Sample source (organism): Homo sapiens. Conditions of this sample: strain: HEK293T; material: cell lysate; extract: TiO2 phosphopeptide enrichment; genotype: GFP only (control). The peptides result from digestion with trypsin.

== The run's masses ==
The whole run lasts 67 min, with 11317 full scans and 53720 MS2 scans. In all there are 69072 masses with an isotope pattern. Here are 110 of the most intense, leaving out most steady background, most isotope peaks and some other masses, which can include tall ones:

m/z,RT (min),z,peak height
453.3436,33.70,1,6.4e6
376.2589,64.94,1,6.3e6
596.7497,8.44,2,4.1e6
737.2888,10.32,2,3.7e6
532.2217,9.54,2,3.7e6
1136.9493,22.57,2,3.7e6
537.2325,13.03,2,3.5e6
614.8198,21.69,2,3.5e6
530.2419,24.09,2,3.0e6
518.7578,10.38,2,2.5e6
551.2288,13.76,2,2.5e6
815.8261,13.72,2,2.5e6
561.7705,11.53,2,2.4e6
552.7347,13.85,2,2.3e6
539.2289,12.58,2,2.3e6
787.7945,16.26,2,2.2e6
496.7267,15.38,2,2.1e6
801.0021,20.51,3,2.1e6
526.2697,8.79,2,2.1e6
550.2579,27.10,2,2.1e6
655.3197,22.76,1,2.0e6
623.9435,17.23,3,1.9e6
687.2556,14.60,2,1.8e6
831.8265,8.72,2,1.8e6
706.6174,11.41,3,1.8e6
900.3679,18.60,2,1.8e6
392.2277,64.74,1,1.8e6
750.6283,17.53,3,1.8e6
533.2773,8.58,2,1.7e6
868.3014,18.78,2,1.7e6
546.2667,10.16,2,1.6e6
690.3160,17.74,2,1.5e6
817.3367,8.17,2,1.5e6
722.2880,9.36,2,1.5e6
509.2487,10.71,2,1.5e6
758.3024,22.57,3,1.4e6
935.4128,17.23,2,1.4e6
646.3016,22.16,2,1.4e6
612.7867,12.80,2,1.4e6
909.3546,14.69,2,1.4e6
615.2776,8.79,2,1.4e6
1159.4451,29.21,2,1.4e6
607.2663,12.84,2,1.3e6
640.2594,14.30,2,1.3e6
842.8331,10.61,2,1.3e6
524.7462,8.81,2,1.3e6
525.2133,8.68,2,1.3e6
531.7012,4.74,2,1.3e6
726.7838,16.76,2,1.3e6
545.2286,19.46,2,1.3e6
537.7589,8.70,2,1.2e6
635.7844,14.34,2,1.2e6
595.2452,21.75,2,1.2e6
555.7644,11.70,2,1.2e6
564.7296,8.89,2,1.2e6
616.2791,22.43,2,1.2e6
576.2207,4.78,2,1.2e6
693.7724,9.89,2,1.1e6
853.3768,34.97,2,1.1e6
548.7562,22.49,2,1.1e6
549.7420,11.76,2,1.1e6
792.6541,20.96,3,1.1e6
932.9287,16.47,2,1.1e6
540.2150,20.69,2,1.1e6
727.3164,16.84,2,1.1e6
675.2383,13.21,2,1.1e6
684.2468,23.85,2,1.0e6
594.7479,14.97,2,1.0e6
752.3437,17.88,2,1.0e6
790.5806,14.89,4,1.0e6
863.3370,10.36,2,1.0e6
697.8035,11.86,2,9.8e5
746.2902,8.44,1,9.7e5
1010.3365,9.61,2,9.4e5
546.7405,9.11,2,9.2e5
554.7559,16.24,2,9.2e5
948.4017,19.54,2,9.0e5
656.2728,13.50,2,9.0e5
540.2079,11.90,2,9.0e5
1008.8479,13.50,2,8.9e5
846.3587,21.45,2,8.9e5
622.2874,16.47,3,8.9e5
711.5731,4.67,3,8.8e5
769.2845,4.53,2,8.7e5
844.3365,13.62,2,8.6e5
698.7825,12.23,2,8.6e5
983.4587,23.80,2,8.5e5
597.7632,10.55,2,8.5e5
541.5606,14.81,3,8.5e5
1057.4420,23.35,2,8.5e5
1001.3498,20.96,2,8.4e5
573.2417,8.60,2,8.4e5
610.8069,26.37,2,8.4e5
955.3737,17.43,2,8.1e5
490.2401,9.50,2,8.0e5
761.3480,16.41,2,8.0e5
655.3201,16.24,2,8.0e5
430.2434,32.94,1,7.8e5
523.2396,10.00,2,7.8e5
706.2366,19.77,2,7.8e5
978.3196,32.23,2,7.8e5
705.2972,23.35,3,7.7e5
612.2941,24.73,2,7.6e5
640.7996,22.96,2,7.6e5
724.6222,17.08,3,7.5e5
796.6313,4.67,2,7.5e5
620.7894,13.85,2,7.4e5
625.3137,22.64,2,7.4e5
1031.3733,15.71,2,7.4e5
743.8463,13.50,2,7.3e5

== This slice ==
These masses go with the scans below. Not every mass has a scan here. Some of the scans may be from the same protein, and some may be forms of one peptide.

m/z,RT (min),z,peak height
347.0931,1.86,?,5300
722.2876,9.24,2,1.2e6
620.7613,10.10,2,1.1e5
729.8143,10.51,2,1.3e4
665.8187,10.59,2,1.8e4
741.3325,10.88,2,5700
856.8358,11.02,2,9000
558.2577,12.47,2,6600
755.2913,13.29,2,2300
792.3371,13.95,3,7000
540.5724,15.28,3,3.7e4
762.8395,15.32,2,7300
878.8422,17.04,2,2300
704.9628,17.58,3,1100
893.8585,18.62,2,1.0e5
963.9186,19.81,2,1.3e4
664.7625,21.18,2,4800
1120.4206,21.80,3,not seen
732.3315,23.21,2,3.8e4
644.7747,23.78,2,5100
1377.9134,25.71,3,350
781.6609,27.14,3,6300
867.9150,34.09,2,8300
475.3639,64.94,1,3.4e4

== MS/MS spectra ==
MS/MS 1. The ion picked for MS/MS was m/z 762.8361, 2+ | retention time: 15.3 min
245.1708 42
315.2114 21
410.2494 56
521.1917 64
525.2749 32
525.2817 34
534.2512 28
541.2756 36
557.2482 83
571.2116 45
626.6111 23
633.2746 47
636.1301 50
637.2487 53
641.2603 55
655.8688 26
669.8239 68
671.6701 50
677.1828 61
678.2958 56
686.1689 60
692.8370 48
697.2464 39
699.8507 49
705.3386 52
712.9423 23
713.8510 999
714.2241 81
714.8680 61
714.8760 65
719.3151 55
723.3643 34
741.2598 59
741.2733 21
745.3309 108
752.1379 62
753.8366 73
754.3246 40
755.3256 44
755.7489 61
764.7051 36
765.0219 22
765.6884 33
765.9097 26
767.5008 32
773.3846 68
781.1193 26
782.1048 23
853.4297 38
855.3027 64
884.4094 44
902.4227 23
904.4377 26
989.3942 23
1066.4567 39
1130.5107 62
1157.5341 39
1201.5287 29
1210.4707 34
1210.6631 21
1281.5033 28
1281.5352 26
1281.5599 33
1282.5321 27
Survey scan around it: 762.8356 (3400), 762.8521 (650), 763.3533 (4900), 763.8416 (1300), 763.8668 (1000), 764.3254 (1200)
Fragment assignments:
m/z 773.3846: y8
m/z 902.4227: y9
m/z 1130.5107: y11
m/z 1210.4707: b11
m/z 1281.5033: b12
m/z 641.2603: b12 2+
m/z 884.4094: y9-H2O
m/z 557.2482: y11-NH3 2+
m/z 410.2494: b4-H3PO4
m/z 525.2749: b5-H3PO4
m/z 713.8510: precursor-H3PO4 2+
m/z 753.8366: precursor-H2O 2+
m/z 754.3246: precursor-NH3 2+
Proposed peptide: ARS(ph)LDEGASQDAPK (highly likely)
Protein: RNA exonuclease 1 homolog (REXO1, Q8N1G1)

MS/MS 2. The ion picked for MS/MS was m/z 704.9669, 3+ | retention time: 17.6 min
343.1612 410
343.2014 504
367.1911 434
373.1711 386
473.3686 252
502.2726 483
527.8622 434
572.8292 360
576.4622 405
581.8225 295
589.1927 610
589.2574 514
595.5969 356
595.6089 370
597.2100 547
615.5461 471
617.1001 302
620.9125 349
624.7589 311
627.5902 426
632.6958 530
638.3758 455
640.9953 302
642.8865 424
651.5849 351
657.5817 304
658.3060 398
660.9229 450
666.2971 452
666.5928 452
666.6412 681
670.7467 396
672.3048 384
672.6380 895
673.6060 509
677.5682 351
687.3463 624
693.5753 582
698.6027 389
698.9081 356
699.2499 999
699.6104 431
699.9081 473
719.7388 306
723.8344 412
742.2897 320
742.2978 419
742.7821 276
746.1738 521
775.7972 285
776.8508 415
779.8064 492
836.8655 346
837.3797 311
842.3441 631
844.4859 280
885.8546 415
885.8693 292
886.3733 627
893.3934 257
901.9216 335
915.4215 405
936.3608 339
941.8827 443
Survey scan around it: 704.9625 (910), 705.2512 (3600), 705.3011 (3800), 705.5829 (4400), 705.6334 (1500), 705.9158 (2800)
Fragment assignments: none made
Proposed peptide: no confident match

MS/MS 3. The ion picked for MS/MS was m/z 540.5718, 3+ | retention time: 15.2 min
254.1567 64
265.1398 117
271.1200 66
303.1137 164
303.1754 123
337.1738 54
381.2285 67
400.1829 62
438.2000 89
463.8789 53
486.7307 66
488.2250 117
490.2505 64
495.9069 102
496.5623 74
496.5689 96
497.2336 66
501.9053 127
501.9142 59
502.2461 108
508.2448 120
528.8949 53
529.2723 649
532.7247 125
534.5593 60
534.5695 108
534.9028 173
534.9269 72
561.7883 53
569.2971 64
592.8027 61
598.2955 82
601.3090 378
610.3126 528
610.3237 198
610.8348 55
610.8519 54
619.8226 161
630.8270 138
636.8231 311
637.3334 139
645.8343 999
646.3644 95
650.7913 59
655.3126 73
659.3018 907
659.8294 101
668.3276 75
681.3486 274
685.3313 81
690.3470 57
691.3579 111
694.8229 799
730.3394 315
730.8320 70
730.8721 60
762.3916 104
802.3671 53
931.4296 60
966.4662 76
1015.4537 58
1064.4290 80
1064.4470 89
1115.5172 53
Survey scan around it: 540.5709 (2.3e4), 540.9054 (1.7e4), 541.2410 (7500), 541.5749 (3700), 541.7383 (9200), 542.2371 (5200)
Fragment assignments:
m/z 303.1754: y2
m/z 529.2723: y4
m/z 265.1398: y4 2+
m/z 1064.4470: y9
m/z 532.7247: y9 2+
m/z 659.3018: y11 2+
m/z 694.8229: y12 2+
m/z 730.3394: y13 2+
m/z 303.1137: b3
m/z 598.2955: y5-H3PO4
m/z 685.3313: y6-H3PO4
m/z 966.4662: y9-H3PO4
m/z 561.7883: y10-H3PO4 2+
m/z 610.3126: y11-H3PO4 2+
m/z 650.7913: y11-NH3 2+
m/z 645.8343: y12-H3PO4 2+
m/z 681.3486: y13-H3PO4 2+
m/z 497.2336: b10-H3PO4 2+
m/z 534.5695: precursor-H2O 3+
m/z 534.9028: precursor-NH3 3+
Proposed peptide: C(cam)AAPRPPSSS(ph)PEQR (more likely than not); C(cam)AAPRPPSS(ph)SPEQR (less likely); C(cam)AAPRPPS(ph)SSPEQR (less likely)
The doubt is over which residue is modified.
Protein: Serine/threonine-protein phosphatase 6 regulatory subunit 3 (PPP6R3, Q5H9R7)

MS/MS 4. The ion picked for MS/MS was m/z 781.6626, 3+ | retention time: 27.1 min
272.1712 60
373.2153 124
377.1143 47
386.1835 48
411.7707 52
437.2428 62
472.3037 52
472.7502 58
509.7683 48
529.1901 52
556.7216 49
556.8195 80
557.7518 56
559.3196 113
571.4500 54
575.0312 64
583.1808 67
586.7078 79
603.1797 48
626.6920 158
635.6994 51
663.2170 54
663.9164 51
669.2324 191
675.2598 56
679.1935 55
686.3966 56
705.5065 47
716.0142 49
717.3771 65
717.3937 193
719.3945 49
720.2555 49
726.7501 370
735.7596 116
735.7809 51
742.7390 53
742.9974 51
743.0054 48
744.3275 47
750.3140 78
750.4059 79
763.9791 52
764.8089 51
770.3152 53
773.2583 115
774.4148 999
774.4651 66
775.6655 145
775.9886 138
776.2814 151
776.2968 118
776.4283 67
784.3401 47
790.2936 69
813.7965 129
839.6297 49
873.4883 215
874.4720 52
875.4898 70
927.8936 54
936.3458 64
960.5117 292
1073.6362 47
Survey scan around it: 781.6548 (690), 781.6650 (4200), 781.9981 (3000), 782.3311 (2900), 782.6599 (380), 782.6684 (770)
Fragment assignments:
m/z 272.1712: y2
m/z 373.2153: y3
m/z 559.3196: y5
m/z 717.3937: y7
m/z 774.4148: y8
m/z 873.4883: y9
m/z 437.2428: y9 2+
m/z 960.5117: y10
m/z 773.2583: b6
m/z 635.6994: b10 2+
m/z 735.7596: b12 2+
m/z 813.7965: b14 2+
m/z 936.3458: b17 2+
m/z 583.1808: b9-H2O 2+
m/z 586.7078: b10-H3PO4 2+
m/z 626.6920: b10-H2O 2+
m/z 726.7501: b12-H2O 2+
m/z 776.2814: b13-H2O 2+
m/z 764.8089: b14-H3PO4 2+
m/z 775.6655: precursor-H2O 3+
m/z 775.9886: precursor-NH3 3+
Proposed peptide: RTSS(ph)TC(cam)S(ph)NESLSVGGTSVTPR (less likely); RTS(ph)STC(cam)S(ph)NESLSVGGTSVTPR (less likely); RTSS(ph)TC(cam)SNES(ph)LSVGGTSVTPR (less likely); RTS(ph)STC(cam)SNES(ph)LSVGGTSVTPR (less likely)
The doubt is over which residue is modified.
Protein: TBC1 domain family member 4 (TBC1D4, O60343), if the peptide is right

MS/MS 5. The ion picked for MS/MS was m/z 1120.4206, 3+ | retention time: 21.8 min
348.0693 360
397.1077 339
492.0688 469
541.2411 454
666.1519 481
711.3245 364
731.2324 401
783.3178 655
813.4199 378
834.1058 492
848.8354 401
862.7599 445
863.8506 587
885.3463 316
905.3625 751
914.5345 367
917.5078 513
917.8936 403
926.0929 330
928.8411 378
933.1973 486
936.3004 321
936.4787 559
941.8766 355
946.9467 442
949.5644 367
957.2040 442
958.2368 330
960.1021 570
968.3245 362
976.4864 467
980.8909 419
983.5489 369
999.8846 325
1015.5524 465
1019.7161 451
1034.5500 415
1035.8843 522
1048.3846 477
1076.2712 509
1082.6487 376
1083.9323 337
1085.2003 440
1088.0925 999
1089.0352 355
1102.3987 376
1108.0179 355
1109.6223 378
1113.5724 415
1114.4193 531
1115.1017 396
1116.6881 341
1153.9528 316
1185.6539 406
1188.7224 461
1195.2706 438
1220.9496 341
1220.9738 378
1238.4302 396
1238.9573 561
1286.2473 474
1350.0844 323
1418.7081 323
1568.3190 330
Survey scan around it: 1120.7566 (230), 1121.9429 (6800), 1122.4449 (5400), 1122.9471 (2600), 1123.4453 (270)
Fragment assignments:
m/z 885.3463: y7
m/z 541.2411: y9 2+
m/z 905.3625: y15 2+
m/z 1048.3846: b10
m/z 1114.4193: precursor-H2O 3+
Proposed peptide: SSSGNENDEQDSDNANMSTQS(ph)PVSSEEYDR (less likely); SSSGNENDEQDSDNANMS(ph)TQSPVSSEEYDR (less likely); SSSGNENDEQDSDNANMST(ph)QSPVSSEEYDR (less likely)
The doubt is over which residue is modified.
Protein: Leucine-rich repeat and calponin homology domain-containing protein 2 (LRCH2, Q5VUJ6), if the peptide is right

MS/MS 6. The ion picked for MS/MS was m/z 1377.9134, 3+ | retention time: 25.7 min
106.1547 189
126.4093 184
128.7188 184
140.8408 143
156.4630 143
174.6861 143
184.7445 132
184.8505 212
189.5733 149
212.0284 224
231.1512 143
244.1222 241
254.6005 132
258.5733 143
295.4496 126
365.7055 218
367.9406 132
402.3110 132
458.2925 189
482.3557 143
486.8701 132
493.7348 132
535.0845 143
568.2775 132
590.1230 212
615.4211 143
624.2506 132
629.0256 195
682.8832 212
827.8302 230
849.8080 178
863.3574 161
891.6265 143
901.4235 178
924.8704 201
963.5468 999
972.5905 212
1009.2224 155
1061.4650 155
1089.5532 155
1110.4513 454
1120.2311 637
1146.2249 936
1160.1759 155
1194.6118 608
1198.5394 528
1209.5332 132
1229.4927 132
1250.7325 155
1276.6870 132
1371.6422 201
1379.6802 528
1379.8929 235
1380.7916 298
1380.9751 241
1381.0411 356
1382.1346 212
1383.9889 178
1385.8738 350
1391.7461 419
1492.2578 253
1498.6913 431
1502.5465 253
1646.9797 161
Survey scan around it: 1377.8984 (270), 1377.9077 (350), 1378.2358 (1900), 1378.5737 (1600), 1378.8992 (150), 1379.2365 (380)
Fragment assignments: none made
Proposed peptide: unassigned

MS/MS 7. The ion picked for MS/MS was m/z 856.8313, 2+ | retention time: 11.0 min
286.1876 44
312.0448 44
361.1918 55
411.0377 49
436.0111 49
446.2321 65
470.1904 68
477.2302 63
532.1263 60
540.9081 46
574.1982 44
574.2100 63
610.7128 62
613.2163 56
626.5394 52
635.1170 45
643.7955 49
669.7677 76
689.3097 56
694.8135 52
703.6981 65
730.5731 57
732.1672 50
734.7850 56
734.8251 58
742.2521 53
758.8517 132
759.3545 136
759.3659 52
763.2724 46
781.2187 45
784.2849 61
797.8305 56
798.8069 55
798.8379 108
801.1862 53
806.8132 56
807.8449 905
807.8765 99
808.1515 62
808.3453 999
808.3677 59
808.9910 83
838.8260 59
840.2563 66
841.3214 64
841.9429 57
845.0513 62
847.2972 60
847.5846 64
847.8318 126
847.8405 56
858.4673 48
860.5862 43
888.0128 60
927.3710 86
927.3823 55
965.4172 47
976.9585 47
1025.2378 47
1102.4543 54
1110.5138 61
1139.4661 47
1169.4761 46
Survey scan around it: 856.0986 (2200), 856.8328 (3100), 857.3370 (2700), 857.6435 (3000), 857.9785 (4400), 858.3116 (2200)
Fragment assignments:
m/z 446.2321: y4
m/z 613.2163: y5
m/z 742.2521: y6
m/z 927.3823: y8
m/z 1139.4661: y10
m/z 574.1982: b4
m/z 1169.4761: b10-H3PO4
m/z 734.7850: b13-H3PO4 2+
m/z 807.8449: precursor-H3PO4 2+
m/z 847.8318: precursor-H2O 2+
m/z 808.3453: precursor-H3PO4 2+ 13C
Proposed peptide: RSY(ph)SPDGKES(ph)PSDK (less likely); RSYS(ph)PDGKES(ph)PSDK (less likely); RS(ph)YSPDGKES(ph)PSDK (less likely)
The doubt is over which residue is modified.
Protein: Matrin-3 (MATR3, P43243), if the peptide is right

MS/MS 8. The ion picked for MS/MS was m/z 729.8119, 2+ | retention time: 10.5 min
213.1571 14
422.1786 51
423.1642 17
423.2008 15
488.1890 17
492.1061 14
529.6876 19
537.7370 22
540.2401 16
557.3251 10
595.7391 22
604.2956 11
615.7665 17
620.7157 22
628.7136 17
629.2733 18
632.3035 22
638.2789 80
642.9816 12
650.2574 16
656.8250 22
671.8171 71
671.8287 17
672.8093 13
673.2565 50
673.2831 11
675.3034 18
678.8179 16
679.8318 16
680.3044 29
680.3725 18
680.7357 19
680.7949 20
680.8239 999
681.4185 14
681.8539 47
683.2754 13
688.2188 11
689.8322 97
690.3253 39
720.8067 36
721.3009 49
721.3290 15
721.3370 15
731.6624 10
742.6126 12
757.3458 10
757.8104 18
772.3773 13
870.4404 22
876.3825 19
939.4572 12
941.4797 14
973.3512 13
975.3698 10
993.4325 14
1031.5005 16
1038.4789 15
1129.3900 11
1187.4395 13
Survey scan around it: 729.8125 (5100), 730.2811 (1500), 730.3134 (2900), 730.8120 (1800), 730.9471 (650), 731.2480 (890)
Fragment assignments:
m/z 422.1786: y3
m/z 973.3512: y7
m/z 673.2565: y11 2+
m/z 213.1571: b2
m/z 870.4404: b8
m/z 939.4572: b9-H3PO4
m/z 680.8239: precursor-H3PO4 2+
m/z 720.8067: precursor-H2O 2+
m/z 721.3009: precursor-NH3 2+
Proposed peptide: LVTGDRNNS(ph)SC(cam)R (highly likely)
Protein: Gap junction alpha-1 protein (GJA1, P17302)

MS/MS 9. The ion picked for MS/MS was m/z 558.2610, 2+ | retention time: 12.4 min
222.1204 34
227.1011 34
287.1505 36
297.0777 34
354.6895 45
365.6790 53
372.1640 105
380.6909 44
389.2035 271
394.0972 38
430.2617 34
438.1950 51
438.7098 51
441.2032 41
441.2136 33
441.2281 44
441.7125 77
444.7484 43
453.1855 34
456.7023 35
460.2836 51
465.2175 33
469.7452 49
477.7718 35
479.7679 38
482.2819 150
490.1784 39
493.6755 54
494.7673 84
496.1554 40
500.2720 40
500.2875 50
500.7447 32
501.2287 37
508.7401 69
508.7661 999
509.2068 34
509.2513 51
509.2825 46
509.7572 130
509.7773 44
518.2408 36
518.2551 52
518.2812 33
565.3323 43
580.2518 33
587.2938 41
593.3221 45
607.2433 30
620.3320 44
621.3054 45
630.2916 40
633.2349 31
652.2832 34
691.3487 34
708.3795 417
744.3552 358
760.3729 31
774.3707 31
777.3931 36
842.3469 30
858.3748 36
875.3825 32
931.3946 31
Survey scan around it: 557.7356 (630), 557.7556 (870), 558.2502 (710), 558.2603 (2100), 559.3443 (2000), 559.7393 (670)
Fragment assignments:
m/z 518.2551: y5
m/z 744.3552: y7
m/z 441.2136: y8 2+
m/z 372.1640: b3
m/z 456.7023: b8 2+
m/z 501.2287: y5-NH3
m/z 580.2518: b5-H2O
Proposed peptide: SFHPEQDAGK (highly likely)
Protein: WD repeat-containing protein 18 (WDR18, Q9BV38)

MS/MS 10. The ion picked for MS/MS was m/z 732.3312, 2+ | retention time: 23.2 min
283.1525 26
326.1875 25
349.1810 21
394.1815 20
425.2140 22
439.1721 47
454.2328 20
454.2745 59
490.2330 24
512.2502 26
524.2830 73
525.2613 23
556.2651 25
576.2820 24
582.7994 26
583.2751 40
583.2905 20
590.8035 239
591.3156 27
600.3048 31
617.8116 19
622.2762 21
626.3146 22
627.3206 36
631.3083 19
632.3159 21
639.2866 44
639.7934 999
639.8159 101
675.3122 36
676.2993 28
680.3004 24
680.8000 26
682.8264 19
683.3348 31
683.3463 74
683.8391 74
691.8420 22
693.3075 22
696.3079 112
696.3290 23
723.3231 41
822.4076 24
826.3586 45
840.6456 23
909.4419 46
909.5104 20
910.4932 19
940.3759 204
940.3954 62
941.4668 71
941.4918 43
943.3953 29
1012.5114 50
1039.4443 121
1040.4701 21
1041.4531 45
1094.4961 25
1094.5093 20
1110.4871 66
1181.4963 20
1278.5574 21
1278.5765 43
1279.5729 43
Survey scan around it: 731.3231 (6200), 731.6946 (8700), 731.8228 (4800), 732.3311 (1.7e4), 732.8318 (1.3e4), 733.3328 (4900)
Fragment assignments:
m/z 439.1721: y3
m/z 639.2866: y5
m/z 696.3079: y6
m/z 940.3759: y8
m/z 1039.4443: y9
m/z 1110.4871: y10
m/z 1278.5765: y12
m/z 639.7934: y12 2+
m/z 675.3122: y13 2+
m/z 425.2140: b5
m/z 524.2830: b6
m/z 454.2745: y4-H3PO4
m/z 941.4668: y9-H3PO4
m/z 1012.5114: y10-H3PO4
m/z 590.8035: y12-H3PO4 2+
m/z 626.3146: y13-H3PO4 2+
m/z 622.2762: b7-NH3
m/z 1094.5093: b12-H3PO4
m/z 683.3463: precursor-H3PO4 2+
m/z 723.3231: precursor-H2O 2+
m/z 454.2328: PAAVD internal
m/z 583.2751: PAAVDE internal
m/z 1279.5729: y12 13C
Proposed peptide: NAPAAVDEGSIS(ph)PR (almost certain)
Protein: DNA excision repair protein ERCC-5 (ERCC5, P28715)

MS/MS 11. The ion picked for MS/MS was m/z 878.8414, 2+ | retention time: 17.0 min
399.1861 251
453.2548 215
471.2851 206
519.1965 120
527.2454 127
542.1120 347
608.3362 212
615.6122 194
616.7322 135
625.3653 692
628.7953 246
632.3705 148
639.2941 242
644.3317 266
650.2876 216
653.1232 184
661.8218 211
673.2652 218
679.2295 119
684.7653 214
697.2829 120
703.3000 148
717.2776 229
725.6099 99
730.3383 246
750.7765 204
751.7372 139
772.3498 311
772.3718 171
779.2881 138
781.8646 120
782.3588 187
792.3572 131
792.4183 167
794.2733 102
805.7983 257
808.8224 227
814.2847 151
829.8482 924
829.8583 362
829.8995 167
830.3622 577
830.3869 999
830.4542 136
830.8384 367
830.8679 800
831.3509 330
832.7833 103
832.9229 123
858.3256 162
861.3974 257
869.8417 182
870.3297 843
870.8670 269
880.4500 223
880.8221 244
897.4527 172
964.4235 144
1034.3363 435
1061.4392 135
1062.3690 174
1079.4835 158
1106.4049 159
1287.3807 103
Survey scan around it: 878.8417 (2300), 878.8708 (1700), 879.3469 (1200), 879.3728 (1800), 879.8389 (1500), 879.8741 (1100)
Fragment assignments:
m/z 471.2851: y4
m/z 625.3653: y6
m/z 792.3572: y7
m/z 964.4235: y9
m/z 519.1965: b4
m/z 679.2295: b5
m/z 805.7983: b14 2+
m/z 608.3362: y6-NH3
m/z 1061.4392: y10-NH3
m/z 1034.3363: b9-H3PO4
m/z 829.8583: precursor-H3PO4 2+
m/z 869.8417: precursor-H2O 2+
m/z 870.3297: precursor-NH3 2+
m/z 830.3622: precursor-H3PO4 2+ 13C
Proposed peptide: T(ph)HSLC(cam)NGDS(ph)PGPVQK (highly likely); THS(ph)LC(cam)NGDS(ph)PGPVQK (less likely)
The doubt is over which residue is modified.
Protein: Kazrin (KAZN, Q674X7)

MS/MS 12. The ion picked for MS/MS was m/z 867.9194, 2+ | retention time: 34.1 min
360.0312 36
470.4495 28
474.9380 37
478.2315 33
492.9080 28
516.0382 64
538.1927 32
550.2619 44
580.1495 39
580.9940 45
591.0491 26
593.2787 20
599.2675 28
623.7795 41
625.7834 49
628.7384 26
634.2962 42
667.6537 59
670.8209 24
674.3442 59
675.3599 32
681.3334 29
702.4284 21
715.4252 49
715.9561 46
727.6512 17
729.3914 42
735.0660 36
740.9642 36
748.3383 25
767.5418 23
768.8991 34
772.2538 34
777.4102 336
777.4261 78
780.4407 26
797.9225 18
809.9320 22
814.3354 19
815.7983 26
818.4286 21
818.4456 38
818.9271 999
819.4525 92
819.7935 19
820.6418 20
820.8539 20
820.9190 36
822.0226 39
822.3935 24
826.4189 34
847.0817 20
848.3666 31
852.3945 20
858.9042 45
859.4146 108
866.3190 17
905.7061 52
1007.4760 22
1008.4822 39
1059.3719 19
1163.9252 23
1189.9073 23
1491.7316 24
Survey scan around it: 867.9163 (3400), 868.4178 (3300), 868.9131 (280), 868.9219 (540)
Fragment assignments: none made
Proposed peptide: no confident match

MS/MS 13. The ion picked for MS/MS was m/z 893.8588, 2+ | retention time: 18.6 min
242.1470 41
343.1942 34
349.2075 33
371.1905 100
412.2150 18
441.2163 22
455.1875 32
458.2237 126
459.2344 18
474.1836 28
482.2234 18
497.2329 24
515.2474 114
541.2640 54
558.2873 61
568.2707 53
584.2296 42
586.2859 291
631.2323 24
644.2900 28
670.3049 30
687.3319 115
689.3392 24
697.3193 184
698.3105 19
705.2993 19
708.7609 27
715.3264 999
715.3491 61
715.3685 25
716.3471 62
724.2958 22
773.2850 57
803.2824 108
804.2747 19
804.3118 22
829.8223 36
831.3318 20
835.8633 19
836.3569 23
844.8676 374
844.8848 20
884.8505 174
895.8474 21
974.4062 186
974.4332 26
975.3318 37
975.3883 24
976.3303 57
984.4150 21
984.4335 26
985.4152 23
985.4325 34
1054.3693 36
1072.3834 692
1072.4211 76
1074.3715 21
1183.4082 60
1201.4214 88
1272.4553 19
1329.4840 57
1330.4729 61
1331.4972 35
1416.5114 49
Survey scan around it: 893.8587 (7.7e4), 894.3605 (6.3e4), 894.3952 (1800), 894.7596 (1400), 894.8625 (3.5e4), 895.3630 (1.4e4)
Fragment assignments:
m/z 349.2075: y3
m/z 631.2323: y5
m/z 803.2824: y7
m/z 975.3318: y9
m/z 1072.3834: y10
m/z 1201.4214: y11
m/z 1272.4553: y12
m/z 1329.4840: y13
m/z 1416.5114: y14
m/z 708.7609: y14 2+
m/z 773.2850: y15 2+
m/z 829.8223: y16 2+
m/z 242.1470: b3
m/z 371.1905: b4
m/z 458.2237: b5
m/z 515.2474: b6
m/z 586.2859: b7
m/z 715.3264: b8
m/z 984.4335: b11
m/z 705.2993: y7-H3PO4
m/z 974.4062: y10-H3PO4
m/z 1054.3693: y10-H2O
m/z 1183.4082: y11-H2O
m/z 724.2958: y15-H3PO4 2+
m/z 497.2329: b6-H2O
m/z 568.2707: b7-H2O
m/z 697.3193: b8-H2O
m/z 343.1942: a4
m/z 558.2873: a7
m/z 687.3319: a8
m/z 844.8676: precursor-H3PO4 2+
m/z 884.8505: precursor-H2O 2+
Proposed peptide: AGLESGAEPGDGDS(ph)DTTK (highly likely)
Protein: H/ACA ribonucleoprotein complex subunit DKC1 (DKC1, O60832)

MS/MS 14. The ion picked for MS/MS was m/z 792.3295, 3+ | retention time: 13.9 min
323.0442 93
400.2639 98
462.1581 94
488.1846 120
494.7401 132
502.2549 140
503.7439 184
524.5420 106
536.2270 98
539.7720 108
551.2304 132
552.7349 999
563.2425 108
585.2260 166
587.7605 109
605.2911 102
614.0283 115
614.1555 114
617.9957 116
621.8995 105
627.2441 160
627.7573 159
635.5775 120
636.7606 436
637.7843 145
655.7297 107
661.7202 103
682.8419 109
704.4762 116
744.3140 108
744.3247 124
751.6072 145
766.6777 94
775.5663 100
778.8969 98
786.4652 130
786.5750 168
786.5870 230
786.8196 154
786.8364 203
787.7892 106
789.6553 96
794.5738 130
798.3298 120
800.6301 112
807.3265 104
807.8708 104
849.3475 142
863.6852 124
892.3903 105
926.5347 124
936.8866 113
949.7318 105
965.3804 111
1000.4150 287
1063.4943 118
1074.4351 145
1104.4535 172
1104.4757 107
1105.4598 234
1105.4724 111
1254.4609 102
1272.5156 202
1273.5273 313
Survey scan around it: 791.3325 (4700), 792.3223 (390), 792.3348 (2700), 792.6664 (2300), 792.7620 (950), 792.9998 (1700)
Fragment assignments:
m/z 400.2639: y3
m/z 807.3265: y15 2+
m/z 892.3903: y17 2+
m/z 1000.4150: y19 2+
m/z 798.3298: y15-H2O 2+
m/z 807.8708: y16-H3PO4 2+
m/z 744.3247: b7-H2O
Proposed peptide: EVM(ox)ESAVGNSSGSGQNEES(ph)PRK (about even); EVM(ox)ESAVGNSSGS(ph)GQNEESPRK (less likely)
The doubt is over which residue is modified.
Protein: F-box only protein 28 (FBXO28, Q9NVF7), if the peptide is right

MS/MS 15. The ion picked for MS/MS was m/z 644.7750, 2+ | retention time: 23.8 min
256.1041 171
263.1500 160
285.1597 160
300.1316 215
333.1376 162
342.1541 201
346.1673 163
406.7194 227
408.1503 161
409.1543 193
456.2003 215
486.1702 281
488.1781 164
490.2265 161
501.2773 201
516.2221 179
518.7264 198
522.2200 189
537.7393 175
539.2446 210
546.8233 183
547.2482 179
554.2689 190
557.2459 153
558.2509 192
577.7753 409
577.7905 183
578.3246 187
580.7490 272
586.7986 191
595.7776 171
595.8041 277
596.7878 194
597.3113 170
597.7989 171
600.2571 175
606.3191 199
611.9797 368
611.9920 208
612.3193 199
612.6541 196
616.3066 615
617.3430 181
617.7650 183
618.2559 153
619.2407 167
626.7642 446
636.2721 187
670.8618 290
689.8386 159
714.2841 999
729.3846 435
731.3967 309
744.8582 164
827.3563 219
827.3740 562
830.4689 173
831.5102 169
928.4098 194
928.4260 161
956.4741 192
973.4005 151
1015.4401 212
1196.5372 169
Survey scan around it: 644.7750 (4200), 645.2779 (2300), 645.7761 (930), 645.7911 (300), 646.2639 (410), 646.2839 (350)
Fragment assignments:
m/z 486.1702: y4
m/z 714.2841: y6
m/z 827.3740: y7
m/z 928.4098: y8
m/z 1015.4401: y9
m/z 501.2773: y5-H3PO4
m/z 616.3066: y6-H3PO4
m/z 729.3846: y7-H3PO4
m/z 456.2003: y8-NH3 2+
m/z 557.2459: b6-H2O
m/z 595.7776: precursor-H3PO4 2+
m/z 636.2721: precursor-NH3 2+
m/z 333.1376: SGST internal
Proposed peptide: ESGSTLDLS(ph)GSR (about even); ESGSTLDLSGS(ph)R (about even)
The doubt is over which residue is modified.
Protein: MYND-type zinc finger-containing chromatin reader ZMYND8 (ZMYND8, Q9ULU4)

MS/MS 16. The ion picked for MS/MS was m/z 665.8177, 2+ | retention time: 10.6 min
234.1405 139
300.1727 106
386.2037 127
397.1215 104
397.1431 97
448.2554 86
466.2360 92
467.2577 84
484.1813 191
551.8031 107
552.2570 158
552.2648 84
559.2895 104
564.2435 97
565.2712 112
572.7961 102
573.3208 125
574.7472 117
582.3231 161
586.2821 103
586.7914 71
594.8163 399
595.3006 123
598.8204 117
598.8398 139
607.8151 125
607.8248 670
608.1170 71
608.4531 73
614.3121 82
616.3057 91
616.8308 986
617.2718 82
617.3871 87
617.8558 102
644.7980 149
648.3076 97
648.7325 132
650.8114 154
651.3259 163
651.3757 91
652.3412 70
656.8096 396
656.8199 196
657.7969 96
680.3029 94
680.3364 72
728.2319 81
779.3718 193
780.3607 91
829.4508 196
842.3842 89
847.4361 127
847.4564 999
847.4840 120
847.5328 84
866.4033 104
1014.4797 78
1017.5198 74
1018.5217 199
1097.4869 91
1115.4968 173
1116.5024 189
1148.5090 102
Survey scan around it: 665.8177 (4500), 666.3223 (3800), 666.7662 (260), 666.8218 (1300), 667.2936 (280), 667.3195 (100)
Fragment assignments:
m/z 234.1405: y2
m/z 552.2648: y6
m/z 651.3259: y7
m/z 847.4564: y9
m/z 1115.4968: y11
m/z 484.1813: b4
m/z 680.3029: b6
m/z 779.3718: b7
m/z 866.4033: b8
m/z 1097.4869: b11
m/z 829.4508: y9-H2O
m/z 1017.5198: y11-H3PO4
m/z 573.3208: y12-H3PO4 2+
m/z 386.2037: b4-H3PO4
m/z 582.3231: b6-H3PO4
m/z 616.8308: precursor-H3PO4 2+
m/z 656.8096: precursor-H2O 2+
m/z 1116.5024: y11 13C
Proposed peptide: SKTS(ph)PVVSGSSSK (highly likely); SKT(ph)SPVVSGSSSK (less likely)
The doubt is over which residue is modified.
Protein: Centrosomal protein of 170 kDa (CEP170, Q5SW79)

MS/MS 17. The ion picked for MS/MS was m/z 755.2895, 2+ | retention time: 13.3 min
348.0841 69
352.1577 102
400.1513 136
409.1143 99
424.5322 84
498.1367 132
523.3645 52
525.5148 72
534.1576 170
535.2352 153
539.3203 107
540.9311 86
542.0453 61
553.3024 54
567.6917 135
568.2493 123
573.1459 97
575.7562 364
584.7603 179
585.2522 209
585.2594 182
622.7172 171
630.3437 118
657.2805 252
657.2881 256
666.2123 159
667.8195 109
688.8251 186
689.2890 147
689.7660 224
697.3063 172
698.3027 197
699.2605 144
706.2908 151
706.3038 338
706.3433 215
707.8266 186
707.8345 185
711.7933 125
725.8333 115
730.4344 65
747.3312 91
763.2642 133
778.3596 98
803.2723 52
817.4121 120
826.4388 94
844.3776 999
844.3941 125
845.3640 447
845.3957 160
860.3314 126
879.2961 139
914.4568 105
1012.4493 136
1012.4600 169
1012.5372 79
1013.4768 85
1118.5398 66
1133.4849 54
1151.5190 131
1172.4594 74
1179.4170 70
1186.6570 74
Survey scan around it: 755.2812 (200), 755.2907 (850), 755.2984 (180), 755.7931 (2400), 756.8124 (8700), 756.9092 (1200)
Fragment assignments:
m/z 535.2352: y5
m/z 844.3776: y8
m/z 1012.4600: y10
m/z 666.2123: b6
m/z 763.2642: b7
m/z 584.7603: y12-H3PO4 2+
m/z 400.1513: b4-H3PO4
m/z 706.3038: precursor-H3PO4 2+
m/z 585.2594: y12-H3PO4 2+ 13C
Proposed peptide: NESS(ph)PAPPDSDADK (more likely than not); NES(ph)SPAPPDSDADK (less likely)
The doubt is over which residue is modified.
Protein: Nonsense-mediated mRNA decay factor SMG8 (SMG8, Q8ND04)

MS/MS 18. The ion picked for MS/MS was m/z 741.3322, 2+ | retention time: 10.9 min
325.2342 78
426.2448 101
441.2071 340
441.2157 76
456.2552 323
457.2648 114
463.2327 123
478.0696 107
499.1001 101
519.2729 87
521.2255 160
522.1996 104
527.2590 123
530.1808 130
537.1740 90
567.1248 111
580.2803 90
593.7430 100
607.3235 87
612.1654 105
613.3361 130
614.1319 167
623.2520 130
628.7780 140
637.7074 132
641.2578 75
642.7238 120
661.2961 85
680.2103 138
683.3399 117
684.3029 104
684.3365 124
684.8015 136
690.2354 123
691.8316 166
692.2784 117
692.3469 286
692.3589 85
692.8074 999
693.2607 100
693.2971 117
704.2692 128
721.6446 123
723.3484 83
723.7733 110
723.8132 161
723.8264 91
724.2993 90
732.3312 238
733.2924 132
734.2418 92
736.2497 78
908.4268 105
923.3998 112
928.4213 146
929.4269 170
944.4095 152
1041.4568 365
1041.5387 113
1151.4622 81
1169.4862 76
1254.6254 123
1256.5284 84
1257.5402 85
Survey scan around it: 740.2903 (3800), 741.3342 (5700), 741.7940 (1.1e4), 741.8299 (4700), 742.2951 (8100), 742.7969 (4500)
Fragment assignments:
m/z 456.2552: y4
m/z 623.2520: y5
m/z 944.4095: y8
m/z 1041.4568: y9
m/z 521.2255: y9 2+
m/z 1256.5284: y11
m/z 628.7780: y11 2+
m/z 692.8074: y12 2+
m/z 441.2071: b4
m/z 692.2784: y6-H2O
m/z 693.2607: y6-NH3
m/z 684.3029: y12-NH3 2+
m/z 928.4213: b9-H3PO4
m/z 692.3469: precursor-H3PO4 2+
m/z 732.3312: precursor-H2O 2+
m/z 684.8015: y12-NH3 2+ 13C
m/z 929.4269: b9-H3PO4 13C
m/z 1257.5402: y11 13C
Proposed peptide: PQSQPPHSS(ph)PSPR (highly likely)
Protein: CREB-binding protein (CREBBP, Q92793) (or a close relative)

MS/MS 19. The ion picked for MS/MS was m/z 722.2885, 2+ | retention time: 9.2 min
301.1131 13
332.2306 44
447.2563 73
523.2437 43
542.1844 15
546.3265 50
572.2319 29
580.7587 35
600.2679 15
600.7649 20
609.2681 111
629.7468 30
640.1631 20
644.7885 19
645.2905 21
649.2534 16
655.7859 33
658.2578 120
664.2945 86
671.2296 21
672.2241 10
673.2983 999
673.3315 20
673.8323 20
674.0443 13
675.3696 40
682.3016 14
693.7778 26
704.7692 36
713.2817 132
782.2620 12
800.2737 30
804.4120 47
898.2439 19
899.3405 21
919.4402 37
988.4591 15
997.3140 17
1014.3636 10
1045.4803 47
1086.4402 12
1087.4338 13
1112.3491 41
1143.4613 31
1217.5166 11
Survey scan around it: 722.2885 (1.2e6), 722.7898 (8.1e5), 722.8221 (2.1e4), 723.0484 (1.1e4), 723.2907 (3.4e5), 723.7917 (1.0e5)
Fragment assignments:
m/z 713.2817: precursor-NH3 2+
Proposed peptide: DS(ph)LEEGQVDDAGK isolated at M+1 (about even)
Protein: Transmembrane and coiled-coil domains protein 1 (TMCC1, O94876), if the peptide is right

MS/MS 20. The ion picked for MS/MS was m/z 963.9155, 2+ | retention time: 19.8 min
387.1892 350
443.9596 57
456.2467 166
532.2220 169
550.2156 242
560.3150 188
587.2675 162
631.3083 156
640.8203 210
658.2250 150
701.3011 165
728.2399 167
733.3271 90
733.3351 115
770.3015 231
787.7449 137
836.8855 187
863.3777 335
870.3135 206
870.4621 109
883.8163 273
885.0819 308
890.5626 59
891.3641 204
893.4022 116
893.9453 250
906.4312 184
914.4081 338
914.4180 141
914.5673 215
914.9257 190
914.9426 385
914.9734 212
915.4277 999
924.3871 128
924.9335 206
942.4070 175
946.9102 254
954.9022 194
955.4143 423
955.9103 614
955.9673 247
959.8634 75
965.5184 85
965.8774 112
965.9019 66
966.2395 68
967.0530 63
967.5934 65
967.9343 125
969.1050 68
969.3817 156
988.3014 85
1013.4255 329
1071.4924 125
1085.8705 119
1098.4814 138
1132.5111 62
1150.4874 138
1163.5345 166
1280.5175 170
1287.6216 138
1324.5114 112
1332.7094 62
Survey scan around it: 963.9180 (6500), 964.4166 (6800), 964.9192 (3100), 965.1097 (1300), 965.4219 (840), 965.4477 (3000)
Fragment assignments:
m/z 1013.4255: y9
m/z 1150.4874: y10
m/z 863.3777: y15 2+
m/z 550.2156: b5
m/z 914.4081: b8
m/z 1098.4814: b10
m/z 456.2467: y4-H2O
m/z 915.4277: y9-H3PO4
m/z 532.2220: b5-H2O
m/z 914.9257: precursor-H3PO4 2+
m/z 954.9022: precursor-H2O 2+
m/z 955.4143: precursor-NH3 2+
m/z 955.9103: precursor-NH3 2+ 13C
Proposed peptide: NSNFSVQHPSSTS(ph)PTEK (about even); NSNFSVQHPSS(ph)TSPTEK (less likely); NSNFSVQHPSST(ph)SPTEK (less likely); NSNFSVQHPSSTSPT(ph)EK (less likely)
The doubt is over which residue is modified.
Protein: DNA excision repair protein ERCC-6 (ERCC6, Q03468), if the peptide is right

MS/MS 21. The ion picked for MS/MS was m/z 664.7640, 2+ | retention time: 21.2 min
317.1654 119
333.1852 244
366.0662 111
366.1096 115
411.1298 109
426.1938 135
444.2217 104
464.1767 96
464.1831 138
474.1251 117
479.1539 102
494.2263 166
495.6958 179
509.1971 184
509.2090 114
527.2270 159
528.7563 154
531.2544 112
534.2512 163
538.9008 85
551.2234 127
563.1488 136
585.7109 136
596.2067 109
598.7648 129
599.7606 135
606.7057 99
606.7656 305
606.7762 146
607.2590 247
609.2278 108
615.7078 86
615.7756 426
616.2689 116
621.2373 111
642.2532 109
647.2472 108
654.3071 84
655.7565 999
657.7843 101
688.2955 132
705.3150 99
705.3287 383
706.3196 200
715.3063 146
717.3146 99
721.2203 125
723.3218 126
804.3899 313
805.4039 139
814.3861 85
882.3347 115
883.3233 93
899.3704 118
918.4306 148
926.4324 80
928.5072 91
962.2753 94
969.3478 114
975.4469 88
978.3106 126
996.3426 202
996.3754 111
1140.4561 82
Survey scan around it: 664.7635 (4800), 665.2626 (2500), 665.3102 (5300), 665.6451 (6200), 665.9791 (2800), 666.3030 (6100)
Fragment assignments:
m/z 705.3150: y5
m/z 804.3899: y6
m/z 918.4306: y7
m/z 996.3426: b8
m/z 444.2217: y3-H2O
m/z 688.2955: y5-NH3
m/z 494.2263: y8-H3PO4 2+
m/z 721.2203: b6-NH3
m/z 978.3106: b8-H2O
m/z 615.7756: precursor-H3PO4 2+
m/z 655.7565: precursor-H2O 2+
Proposed peptide: QDS(ph)NVNEEWK (almost certain)
Protein: Phosphoinositide 3-kinase regulatory subunit 4 (PIK3R4, Q99570)

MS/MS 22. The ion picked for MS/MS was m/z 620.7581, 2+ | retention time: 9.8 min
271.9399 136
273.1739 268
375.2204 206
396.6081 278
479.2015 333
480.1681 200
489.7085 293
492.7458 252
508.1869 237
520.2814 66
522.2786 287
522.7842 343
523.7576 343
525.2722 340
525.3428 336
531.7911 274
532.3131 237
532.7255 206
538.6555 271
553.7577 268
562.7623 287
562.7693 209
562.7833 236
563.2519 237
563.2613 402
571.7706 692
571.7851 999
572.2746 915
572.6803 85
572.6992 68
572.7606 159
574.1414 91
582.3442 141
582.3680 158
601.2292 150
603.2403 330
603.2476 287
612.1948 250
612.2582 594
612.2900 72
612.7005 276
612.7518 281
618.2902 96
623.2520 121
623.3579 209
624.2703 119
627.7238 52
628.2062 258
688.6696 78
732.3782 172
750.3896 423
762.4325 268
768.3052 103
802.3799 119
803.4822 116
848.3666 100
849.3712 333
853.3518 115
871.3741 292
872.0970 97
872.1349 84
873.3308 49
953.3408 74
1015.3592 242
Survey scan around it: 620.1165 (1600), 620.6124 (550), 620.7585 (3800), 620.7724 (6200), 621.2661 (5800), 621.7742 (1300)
Fragment assignments: none made
Proposed peptide: no peptide assigned

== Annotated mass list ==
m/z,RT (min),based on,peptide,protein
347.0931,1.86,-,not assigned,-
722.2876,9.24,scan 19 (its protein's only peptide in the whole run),DS(ph)LEEGQVDDAGK isolated at M+1 (uncertain),"TMCC1, if the peptide is right (rests on one peptide)"
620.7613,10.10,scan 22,not assigned,-
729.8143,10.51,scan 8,LVTGDRNNS(ph)SC(cam)R,GJA1
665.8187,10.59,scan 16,SKTS(ph)PVVSGSSSK (site uncertain),CEP170
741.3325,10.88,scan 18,PQSQPPHSS(ph)PSPR,CREBBP (or a close relative)
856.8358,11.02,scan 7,RSY(ph)SPDGKES(ph)PSDK (only a guess),"MATR3, if the peptide is right"
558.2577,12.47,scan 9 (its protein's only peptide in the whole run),SFHPEQDAGK,WDR18 (rests on one peptide)
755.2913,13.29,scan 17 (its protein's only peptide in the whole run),NESS(ph)PAPPDSDADK (site uncertain),SMG8 (rests on one peptide)
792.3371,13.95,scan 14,EVM(ox)ESAVGNSSGSGQNEES(ph)PRK (only a guess),"FBXO28, if the peptide is right"
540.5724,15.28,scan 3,C(cam)AAPRPPSSS(ph)PEQR (site uncertain),PPP6R3
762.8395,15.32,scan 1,ARS(ph)LDEGASQDAPK,REXO1
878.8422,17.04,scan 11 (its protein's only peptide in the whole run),T(ph)HSLC(cam)NGDS(ph)PGPVQK (site uncertain),KAZN (rests on one peptide)
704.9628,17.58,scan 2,not assigned,-
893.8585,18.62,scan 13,AGLESGAEPGDGDS(ph)DTTK,DKC1
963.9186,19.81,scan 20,NSNFSVQHPSSTS(ph)PTEK (only a guess),"ERCC6, if the peptide is right"
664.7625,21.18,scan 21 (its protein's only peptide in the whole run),QDS(ph)NVNEEWK,PIK3R4 (rests on one peptide)
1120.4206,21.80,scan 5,SSSGNENDEQDSDNANMSTQS(ph)PVSSEEYDR (only a guess),"LRCH2, if the peptide is right"
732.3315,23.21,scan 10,NAPAAVDEGSIS(ph)PR,ERCC5
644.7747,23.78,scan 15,ESGSTLDLS(ph)GSR (site uncertain),ZMYND8
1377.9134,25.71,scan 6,not assigned,-
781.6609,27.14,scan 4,RTSS(ph)TC(cam)S(ph)NESLSVGGTSVTPR (only a guess),"TBC1D4, if the peptide is right"
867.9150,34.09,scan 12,not assigned,-
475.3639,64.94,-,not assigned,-